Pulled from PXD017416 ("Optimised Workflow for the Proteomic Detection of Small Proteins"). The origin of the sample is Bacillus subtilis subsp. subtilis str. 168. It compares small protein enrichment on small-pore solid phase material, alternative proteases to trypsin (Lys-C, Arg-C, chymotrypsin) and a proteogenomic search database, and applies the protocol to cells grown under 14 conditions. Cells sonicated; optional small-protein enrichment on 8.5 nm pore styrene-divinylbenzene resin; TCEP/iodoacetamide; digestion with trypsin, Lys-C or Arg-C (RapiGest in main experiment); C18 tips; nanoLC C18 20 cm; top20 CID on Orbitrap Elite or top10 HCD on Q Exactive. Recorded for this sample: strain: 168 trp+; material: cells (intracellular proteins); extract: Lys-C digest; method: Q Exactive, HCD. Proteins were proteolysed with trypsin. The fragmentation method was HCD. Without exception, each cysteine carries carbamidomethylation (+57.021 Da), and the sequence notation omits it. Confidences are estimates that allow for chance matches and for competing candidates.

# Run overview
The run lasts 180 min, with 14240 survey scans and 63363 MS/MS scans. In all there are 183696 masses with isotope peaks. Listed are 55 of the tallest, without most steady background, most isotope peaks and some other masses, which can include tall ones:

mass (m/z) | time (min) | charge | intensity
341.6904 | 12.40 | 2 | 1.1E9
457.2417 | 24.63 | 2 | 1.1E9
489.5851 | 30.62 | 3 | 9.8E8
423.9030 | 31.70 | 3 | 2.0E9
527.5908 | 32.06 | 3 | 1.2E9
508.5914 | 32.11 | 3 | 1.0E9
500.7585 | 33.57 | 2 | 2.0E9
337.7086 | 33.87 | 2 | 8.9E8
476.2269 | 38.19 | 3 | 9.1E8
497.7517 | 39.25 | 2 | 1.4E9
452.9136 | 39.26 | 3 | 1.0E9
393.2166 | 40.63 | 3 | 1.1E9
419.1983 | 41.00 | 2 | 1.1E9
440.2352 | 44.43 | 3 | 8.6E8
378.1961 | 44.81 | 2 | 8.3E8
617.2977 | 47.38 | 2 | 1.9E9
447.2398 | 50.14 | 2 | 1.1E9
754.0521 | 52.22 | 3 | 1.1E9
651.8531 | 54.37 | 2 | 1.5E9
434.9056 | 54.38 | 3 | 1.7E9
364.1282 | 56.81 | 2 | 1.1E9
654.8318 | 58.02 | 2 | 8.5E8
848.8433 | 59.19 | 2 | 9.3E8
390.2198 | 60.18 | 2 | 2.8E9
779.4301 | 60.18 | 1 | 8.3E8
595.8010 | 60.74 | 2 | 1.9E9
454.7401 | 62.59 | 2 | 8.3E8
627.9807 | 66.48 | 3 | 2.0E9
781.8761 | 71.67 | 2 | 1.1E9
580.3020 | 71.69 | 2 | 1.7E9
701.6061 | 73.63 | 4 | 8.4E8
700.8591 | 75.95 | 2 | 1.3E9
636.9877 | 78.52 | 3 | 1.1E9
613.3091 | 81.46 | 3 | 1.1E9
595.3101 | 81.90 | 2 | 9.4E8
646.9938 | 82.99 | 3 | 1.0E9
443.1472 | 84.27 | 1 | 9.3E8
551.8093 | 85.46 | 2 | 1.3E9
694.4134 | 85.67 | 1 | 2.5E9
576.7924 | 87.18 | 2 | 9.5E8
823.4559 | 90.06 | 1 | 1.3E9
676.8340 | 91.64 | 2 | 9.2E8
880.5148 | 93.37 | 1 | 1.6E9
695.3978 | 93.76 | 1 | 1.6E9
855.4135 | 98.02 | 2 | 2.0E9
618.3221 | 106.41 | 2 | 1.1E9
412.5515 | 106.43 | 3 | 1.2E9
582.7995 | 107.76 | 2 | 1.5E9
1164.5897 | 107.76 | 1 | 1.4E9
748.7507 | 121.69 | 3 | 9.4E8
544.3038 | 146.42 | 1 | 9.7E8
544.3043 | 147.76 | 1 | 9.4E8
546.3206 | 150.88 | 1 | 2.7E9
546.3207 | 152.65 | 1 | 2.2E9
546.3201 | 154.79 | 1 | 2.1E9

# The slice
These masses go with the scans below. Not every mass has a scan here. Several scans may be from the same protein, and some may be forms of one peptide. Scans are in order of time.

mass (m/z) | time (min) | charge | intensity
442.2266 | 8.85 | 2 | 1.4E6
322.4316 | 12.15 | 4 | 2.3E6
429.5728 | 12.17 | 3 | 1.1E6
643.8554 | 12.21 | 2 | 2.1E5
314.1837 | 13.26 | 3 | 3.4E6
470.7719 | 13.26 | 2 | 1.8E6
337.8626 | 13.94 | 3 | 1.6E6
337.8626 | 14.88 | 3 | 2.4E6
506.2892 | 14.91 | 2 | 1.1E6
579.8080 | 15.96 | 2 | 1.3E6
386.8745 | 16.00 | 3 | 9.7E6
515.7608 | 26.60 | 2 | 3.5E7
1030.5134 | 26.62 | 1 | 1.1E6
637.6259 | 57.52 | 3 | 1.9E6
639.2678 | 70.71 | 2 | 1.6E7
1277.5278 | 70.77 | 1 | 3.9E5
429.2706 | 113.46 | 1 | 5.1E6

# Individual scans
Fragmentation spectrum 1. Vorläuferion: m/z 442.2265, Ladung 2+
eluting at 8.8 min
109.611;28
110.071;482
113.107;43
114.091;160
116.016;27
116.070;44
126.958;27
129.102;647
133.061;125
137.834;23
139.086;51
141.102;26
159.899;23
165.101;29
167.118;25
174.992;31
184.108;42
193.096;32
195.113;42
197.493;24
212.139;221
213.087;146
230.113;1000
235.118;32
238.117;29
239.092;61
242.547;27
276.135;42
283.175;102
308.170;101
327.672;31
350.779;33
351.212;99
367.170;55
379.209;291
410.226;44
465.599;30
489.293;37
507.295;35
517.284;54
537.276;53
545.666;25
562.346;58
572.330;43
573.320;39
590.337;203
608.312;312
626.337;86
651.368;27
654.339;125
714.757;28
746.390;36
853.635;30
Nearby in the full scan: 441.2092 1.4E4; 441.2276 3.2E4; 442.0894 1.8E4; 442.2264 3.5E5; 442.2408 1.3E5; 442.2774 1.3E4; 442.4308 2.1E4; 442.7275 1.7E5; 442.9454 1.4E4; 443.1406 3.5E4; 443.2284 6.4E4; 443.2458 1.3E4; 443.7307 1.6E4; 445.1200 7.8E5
Rank 1: M[+15.9949]KAGIHPN (0.98)
From: Large ribosomal subunit protein bL31 (rpmE, Q03223)
Fragment matches:
mz,ion
110.071,H immonium
133.061,y1
212.139,b2-CH4SO
213.087,y2-NH3
230.113,y2
235.118,internal-HP
276.135,b2
283.175,b3-CH4SO
308.170,internal-GIH
327.672,b6²⁺
367.170,y3
379.209,internal-AGIH
410.226,precursor-CH4SO²⁺
517.284,b5
537.276,y5
590.337,b6-CH4SO
608.312,y6
654.339,b6

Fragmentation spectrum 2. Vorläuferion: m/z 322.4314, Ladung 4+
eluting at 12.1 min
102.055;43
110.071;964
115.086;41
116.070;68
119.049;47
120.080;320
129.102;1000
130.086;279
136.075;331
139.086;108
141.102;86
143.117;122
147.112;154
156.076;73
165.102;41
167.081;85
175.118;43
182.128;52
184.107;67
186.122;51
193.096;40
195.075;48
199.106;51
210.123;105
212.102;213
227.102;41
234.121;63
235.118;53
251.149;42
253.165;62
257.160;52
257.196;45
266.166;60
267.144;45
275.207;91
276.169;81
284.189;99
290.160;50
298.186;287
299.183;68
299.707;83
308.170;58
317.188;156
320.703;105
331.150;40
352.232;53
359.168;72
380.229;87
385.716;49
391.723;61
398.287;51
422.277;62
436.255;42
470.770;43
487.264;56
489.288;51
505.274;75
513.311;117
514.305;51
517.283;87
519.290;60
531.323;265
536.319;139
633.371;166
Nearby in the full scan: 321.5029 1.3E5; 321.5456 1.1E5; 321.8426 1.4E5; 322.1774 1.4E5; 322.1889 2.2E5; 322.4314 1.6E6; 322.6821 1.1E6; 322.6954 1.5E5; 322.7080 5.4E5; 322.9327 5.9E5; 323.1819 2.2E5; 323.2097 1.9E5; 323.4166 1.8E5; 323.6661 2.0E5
Compared with scan 1, this peptide measures about 403.26 Da heavier. The peaks in common include scan 1's b5. Moved by the same mass: scan 1's y1 to 536.319 (y4 here), y2 to 633.371 (y5 here).
Rank 1: M[+15.9949]KAGIHPNFKK (0.99)
From: Large ribosomal subunit protein bL31 (rpmE, Q03223)
Fragment matches:
mz,ion
110.071,H immonium
120.080,F immonium
129.102,y1-H2O
130.086,y1-NH3
147.112,y1
257.160,internal-KAG
257.196,y2-H2O
275.207,y2
308.170,internal-GIH
317.188,y5²⁺
359.168,internal-PNF
385.716,y6²⁺
422.277,y3
470.770,y8²⁺
487.264,internal-PNFK
489.288,a5
517.283,b5
519.290,y4-NH3
536.319,y4
633.371,y5

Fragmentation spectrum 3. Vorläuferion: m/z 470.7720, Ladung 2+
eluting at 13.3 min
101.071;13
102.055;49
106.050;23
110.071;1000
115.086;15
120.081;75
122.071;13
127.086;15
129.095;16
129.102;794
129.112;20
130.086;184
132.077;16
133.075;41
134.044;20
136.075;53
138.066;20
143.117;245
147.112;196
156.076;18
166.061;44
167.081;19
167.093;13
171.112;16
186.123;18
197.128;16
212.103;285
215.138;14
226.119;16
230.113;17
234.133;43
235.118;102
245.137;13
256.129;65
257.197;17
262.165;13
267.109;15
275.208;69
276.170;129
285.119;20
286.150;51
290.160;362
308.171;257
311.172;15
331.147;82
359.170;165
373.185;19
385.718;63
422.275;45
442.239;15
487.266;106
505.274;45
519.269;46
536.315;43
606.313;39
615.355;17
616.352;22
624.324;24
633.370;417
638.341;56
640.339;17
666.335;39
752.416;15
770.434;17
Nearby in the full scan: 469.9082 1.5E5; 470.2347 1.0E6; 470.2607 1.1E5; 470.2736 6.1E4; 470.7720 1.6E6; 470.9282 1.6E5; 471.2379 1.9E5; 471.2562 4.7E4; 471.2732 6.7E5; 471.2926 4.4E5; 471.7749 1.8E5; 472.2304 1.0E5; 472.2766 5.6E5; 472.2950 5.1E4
Against scan 2, the neutral mass is about 346.17 Da lighter. The peaks in common include scan 2's y1, y2, y3, y4, y5 and y6²⁺. Shifted by that mass: that scan's b5 to 171.112 (b2 here).
Rank 1: GIHPNFKK (0.99)
From: Large ribosomal subunit protein bL31 (rpmE, Q03223)
Fragment matches:
mz,ion
110.071,H immonium
120.081,F immonium
129.102,y1-H2O
130.086,y1-NH3
143.117,a2
147.112,y1
171.112,b2
212.103,internal-PN
235.118,internal-HP
257.197,y2-H2O
275.208,y2
276.170,internal-FK
290.160,b3-H2O
308.171,b3
359.170,internal-PNF
385.718,y6²⁺
422.275,y3
487.266,internal-PNFK
519.269,b5
536.315,y4
633.370,y5
638.341,a6
666.335,b6
770.434,y6

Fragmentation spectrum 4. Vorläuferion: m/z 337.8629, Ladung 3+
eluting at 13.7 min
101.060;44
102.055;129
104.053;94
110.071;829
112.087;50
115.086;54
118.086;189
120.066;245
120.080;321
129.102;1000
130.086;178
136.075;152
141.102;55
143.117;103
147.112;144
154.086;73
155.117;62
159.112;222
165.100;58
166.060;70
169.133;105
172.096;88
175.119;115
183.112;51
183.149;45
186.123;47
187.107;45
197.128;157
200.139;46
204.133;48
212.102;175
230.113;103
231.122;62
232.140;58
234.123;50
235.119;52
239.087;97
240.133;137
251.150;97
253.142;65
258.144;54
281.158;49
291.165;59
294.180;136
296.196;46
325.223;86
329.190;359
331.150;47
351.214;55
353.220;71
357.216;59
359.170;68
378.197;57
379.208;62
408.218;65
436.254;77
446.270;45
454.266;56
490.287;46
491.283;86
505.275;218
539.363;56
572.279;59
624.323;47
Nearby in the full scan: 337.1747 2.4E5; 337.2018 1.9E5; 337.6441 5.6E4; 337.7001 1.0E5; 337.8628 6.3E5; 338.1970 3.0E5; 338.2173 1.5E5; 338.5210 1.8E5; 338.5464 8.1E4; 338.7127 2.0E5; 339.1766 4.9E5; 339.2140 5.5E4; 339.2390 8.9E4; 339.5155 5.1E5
Rank 1: KAGIHPNFK (0.98)
From: Large ribosomal subunit protein bL31 (rpmE, Q03223)
Fragment matches:
mz,ion
110.071,H immonium
120.080,b3-H2O²⁺
129.102,y1-H2O
130.086,y1-NH3
147.112,y1
183.112,b2-NH3
200.139,b2
240.133,b3-NH3
253.142,y4²⁺
294.180,y2
353.220,b4-NH3
359.170,internal-PNF
379.208,internal-AGIH
408.218,y3
505.275,y4

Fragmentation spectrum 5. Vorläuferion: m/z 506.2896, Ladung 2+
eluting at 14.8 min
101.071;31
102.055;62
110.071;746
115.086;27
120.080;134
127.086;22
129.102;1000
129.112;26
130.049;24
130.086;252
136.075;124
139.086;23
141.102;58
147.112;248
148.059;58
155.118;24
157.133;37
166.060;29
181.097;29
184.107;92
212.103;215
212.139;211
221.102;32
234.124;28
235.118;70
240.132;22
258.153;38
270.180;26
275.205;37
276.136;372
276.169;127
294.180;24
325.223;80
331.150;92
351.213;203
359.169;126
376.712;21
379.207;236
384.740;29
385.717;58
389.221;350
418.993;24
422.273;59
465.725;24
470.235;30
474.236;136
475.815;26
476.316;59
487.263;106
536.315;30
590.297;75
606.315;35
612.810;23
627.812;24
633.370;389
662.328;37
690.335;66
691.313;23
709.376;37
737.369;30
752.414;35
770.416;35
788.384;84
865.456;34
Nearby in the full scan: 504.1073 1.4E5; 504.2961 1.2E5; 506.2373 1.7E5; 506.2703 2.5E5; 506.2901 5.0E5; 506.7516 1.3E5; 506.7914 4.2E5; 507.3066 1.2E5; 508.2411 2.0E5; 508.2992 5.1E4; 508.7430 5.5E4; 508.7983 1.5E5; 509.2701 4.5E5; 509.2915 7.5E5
Compared with scan 3, this peptide measures about 71.04 Da heavier. Recurring here: scan 3's y1, y2, y3, y4, y5, y6 and y6²⁺. Moved by the same mass: that scan's b3 to 379.207 (b4 here), b5 to 590.297 (b6 here), b6 to 737.369 (b7 here).
Rank 1: AGIHPNFKK (0.99)
From: Large ribosomal subunit protein bL31 (rpmE, Q03223)
Fragment matches:
mz,ion
101.071,a2
110.071,H immonium
120.080,F immonium
129.102,y1-H2O
130.086,y1-NH3
147.112,y1
275.205,y2
351.213,a4
359.169,internal-PNF
379.207,b4
385.717,y6²⁺
422.273,y3
487.263,internal-PNFK
536.315,y4
590.297,b6
633.370,y5
709.376,a7
737.369,b7
770.416,y6
865.456,b8

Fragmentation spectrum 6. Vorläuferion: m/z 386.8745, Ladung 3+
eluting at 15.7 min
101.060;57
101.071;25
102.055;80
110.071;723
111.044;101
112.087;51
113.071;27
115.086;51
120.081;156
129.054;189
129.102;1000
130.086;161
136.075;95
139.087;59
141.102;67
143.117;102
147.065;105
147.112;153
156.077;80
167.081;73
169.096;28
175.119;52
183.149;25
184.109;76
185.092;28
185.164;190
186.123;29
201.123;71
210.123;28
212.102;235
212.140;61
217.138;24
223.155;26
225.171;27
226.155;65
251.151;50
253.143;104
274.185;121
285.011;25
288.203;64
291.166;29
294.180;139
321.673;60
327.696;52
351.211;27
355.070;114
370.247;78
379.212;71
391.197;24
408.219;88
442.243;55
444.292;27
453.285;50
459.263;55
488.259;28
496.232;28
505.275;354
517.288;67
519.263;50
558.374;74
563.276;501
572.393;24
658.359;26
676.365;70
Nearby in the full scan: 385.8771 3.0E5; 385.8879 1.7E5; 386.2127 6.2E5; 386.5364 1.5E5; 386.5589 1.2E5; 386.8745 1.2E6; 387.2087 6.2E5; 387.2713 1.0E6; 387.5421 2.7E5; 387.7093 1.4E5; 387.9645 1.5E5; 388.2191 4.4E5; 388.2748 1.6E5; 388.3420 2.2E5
Against scan 2, the neutral mass is about 128.09 Da lighter. Shared peaks include that scan's b5 and y1. Shifted by that mass, divided by the ion's charge: that scan's y3 to 294.180 (y2 here), y4 to 408.219 (y3 here), y5 to 505.275 (y4 here), y5²⁺ to 253.143 (y4²⁺ here), y6²⁺ to 321.673 (y5²⁺ here).
Rank 1: M[+15.9949]KAGIHPNFK (0.99)
From: Large ribosomal subunit protein bL31 (rpmE, Q03223)
Fragment matches:
mz,ion
110.071,H immonium
120.081,F immonium
129.102,y1-H2O
130.086,y1-NH3
147.112,y1
212.140,b2-CH4SO
253.143,y4²⁺
294.180,y2
321.673,y5²⁺
370.247,internal-KAGI
391.197,y3-NH3
408.219,y3
442.243,y8²⁺
453.285,b5-CH4SO
488.259,y4-NH3
496.232,internal-HPNF
505.275,y4
517.288,b5

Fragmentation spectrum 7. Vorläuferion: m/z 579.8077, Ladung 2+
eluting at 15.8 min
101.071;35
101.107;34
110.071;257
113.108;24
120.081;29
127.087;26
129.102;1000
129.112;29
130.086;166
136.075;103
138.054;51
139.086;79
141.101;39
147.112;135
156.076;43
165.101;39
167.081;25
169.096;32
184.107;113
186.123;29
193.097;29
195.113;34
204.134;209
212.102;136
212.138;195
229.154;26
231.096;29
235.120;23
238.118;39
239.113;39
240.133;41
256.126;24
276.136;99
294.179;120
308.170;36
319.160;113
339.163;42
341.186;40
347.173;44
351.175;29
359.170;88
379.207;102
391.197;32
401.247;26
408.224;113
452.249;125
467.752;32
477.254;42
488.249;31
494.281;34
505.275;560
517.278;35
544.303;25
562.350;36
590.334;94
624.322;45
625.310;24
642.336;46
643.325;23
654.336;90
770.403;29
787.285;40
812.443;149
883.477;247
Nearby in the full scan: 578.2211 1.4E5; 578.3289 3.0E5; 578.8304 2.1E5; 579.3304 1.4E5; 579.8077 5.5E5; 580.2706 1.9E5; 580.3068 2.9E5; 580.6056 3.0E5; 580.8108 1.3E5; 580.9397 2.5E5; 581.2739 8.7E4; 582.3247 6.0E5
Same neutral mass as scan 6, at another charge and at about the same time. Shared peaks include that scan's b5, y1, y2, y3 and y4.
Rank 1: M[+15.9949]KAGIHPNFK (0.99)
From: Large ribosomal subunit protein bL31 (rpmE, Q03223)
Fragment matches:
mz,ion
101.107,K immonium
110.071,H immonium
120.081,F immonium
129.102,y1-H2O
130.086,y1-NH3
147.112,y1
184.107,internal-PN-CO
212.102,internal-PN
212.138,b2-CH4SO
235.120,internal-HP
276.136,b2
294.179,y2
308.170,internal-GIH
319.160,b6-NH3²⁺
347.173,b3
359.170,internal-PNF
379.207,internal-AGIH
391.197,y3-NH3
408.224,y3
488.249,y4-NH3
505.275,y4
517.278,b5
590.334,b6-CH4SO
625.310,y5-NH3
642.336,y5
654.336,b6
812.443,y7
883.477,y8

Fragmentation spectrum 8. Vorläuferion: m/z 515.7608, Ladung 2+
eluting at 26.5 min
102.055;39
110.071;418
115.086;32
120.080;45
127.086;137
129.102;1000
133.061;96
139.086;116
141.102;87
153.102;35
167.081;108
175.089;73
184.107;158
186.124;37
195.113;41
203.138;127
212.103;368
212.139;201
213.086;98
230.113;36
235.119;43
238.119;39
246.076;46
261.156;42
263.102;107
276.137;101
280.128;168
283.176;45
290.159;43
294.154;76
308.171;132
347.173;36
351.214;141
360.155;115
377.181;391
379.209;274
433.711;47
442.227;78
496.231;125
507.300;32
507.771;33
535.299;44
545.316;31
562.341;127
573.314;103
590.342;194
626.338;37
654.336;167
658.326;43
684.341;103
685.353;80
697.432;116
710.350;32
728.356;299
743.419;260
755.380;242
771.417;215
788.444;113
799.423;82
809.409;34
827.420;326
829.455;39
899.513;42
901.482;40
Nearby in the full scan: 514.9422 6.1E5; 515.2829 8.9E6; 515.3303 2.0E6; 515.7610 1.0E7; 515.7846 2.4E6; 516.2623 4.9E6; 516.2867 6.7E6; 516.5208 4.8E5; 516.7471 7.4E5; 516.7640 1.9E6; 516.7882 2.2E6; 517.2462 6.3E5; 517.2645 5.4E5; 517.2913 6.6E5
Compared with scan 7, this peptide measures about 128.09 Da lighter. Recurring here: scan 7's b2, b3 and b6. Shifted by that mass: that scan's y3 to 280.128 (y2 here), y4 to 377.181 (y3 here), y7 to 684.341 (y6 here), y8 to 755.380 (y7 here).
Rank 1: M[+15.9949]KAGIHPNF (0.95)
From: Large ribosomal subunit protein bL31 (rpmE, Q03223)
Fragment matches:
mz,ion
110.071,H immonium
120.080,F immonium
212.139,b2-CH4SO
263.102,y2-NH3
276.137,b2
280.128,y2
283.176,b3-CH4SO
308.171,internal-GIH
347.173,b3
360.155,y3-NH3
377.181,y3
379.209,internal-AGIH
496.231,y4-H2O
590.342,b6-CH4SO
626.338,a6
654.336,b6
684.341,y6
755.380,y7

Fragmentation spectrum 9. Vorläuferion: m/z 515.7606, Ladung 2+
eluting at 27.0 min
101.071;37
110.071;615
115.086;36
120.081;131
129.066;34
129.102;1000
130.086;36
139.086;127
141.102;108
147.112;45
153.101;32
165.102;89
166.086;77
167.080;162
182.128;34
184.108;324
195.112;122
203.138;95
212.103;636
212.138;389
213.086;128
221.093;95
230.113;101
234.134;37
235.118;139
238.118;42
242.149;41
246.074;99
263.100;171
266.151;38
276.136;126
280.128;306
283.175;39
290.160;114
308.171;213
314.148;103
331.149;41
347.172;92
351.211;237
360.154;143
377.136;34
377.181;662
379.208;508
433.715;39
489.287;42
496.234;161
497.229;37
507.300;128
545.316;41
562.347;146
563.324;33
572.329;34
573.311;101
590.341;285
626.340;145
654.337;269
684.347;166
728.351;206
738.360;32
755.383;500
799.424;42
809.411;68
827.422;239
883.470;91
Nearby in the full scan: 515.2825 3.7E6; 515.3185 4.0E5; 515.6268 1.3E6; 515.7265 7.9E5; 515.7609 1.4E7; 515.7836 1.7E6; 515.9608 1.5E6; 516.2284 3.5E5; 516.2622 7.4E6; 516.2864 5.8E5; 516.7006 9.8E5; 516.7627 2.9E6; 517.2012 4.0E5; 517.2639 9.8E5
The same precursor as scan 8. Shared peaks include that scan's b2, b3, b6, y2, y3, y6 and y7.
Rank 1: M[+15.9949]KAGIHPNF (0.99)
From: Large ribosomal subunit protein bL31 (rpmE, Q03223)
Fragment matches:
mz,ion
110.071,H immonium
120.081,F immonium
166.086,y1
212.138,b2-CH4SO
242.149,internal-AGI
263.100,y2-NH3
276.136,b2
280.128,y2
283.175,b3-CH4SO
308.171,internal-GIH
347.172,b3
360.154,y3-NH3
377.181,y3
379.208,internal-AGIH
590.341,b6-CH4SO
626.340,a6
654.337,b6
684.347,y6
738.360,y7-NH3
755.383,y7
883.470,y8

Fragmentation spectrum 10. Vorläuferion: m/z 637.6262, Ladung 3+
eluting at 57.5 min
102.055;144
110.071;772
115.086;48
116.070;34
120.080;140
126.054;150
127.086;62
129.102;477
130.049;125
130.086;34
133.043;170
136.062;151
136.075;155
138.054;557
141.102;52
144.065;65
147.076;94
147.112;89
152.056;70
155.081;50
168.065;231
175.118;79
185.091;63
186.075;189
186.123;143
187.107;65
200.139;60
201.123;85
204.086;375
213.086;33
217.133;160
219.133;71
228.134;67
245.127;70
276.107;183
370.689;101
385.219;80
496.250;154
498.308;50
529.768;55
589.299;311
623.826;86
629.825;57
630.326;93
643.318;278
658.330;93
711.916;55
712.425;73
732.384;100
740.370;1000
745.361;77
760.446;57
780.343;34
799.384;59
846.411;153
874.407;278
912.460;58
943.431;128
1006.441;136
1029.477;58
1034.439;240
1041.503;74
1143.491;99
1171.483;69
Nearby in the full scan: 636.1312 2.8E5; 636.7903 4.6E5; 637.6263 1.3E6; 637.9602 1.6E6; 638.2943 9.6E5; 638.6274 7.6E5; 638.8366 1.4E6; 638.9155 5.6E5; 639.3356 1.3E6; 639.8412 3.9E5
Rank 1: RVEICSECHPFYTGR (0.99)
From: Large ribosomal subunit protein bL31 (rpmE, Q03223)
Fragment matches:
mz,ion
102.055,E immonium
110.071,H immonium
120.080,b2-NH3²⁺
133.043,C(cam) immonium
136.075,Y immonium
175.118,y1
370.689,y6²⁺
385.219,b3
496.250,y4
498.308,b4
643.318,y5
658.330,b5
740.370,y6
745.361,b6
846.411,a7
874.407,b7
1006.441,a8
1034.439,b8
1171.483,b9

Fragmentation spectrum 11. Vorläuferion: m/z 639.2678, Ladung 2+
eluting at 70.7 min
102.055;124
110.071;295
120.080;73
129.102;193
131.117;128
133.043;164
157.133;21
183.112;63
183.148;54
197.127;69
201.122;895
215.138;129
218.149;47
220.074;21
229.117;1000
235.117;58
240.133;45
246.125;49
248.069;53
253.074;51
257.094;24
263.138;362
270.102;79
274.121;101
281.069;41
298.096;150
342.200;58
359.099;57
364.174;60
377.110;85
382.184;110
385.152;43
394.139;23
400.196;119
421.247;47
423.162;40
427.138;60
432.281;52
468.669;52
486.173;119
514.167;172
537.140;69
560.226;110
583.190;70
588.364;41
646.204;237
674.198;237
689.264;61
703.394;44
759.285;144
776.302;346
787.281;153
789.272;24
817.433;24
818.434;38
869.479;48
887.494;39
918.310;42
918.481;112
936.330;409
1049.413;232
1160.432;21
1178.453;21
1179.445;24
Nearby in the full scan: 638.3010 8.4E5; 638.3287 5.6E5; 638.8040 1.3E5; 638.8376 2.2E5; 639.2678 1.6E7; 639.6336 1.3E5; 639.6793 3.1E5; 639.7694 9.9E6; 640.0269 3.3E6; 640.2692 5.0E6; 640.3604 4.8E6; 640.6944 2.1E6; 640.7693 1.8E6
Rank 1: VEICSECHPF (0.99)
From: Large ribosomal subunit protein bL31 (rpmE, Q03223)
Fragment matches:
mz,ion
102.055,E immonium
110.071,H immonium
120.080,F immonium
133.043,C(cam) immonium
201.122,a2
220.074,internal-CS-CO
229.117,b2
235.117,internal-HP
246.125,internal-IC-CO
248.069,internal-CS
263.138,y2
270.102,internal-CH-CO
274.121,internal-IC
298.096,internal-CH
342.200,b3
359.099,internal-CSE-H2O
377.110,internal-CSE
382.184,y3-H2O
400.196,y3
427.138,internal-ECH
468.669,y7²⁺
514.167,internal-SECH
537.140,internal-CSEC
560.226,y4
689.264,y5
776.302,y6
936.330,y7
1049.413,y8
1178.453,y9

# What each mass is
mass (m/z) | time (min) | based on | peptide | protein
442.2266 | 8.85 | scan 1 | M[+15.9949]KAGIHPN | rpmE
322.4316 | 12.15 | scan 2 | M[+15.9949]KAGIHPNFKK | rpmE
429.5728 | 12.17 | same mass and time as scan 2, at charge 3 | M[+15.9949]KAGIHPNFKK | rpmE
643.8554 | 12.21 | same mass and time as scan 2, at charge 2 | M[+15.9949]KAGIHPNFKK | rpmE
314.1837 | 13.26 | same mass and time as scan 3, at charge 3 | GIHPNFKK | rpmE
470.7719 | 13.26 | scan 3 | GIHPNFKK | rpmE
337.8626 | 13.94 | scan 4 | KAGIHPNFK | rpmE
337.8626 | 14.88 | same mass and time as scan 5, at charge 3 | AGIHPNFKK | rpmE
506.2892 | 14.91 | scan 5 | AGIHPNFKK | rpmE
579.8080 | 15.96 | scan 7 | M[+15.9949]KAGIHPNFK | rpmE
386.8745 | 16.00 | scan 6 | M[+15.9949]KAGIHPNFK | rpmE
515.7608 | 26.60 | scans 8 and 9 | M[+15.9949]KAGIHPNF | rpmE
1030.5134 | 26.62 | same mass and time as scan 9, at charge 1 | M[+15.9949]KAGIHPNF | rpmE
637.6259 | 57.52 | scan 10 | RVEICSECHPFYTGR | rpmE
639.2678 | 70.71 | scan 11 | VEICSECHPF | rpmE
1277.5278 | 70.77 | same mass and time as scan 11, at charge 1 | VEICSECHPF | rpmE
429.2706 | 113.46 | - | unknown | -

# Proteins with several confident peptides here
- Scans 1, 2, 3, 4, 5, 6, 7, 8, 9, 10 and 11: 9 peptides of Large ribosomal subunit protein bL31 (rpmE, Q03223). These scans cover residues 1-11 and 32-46 of its 66 residues.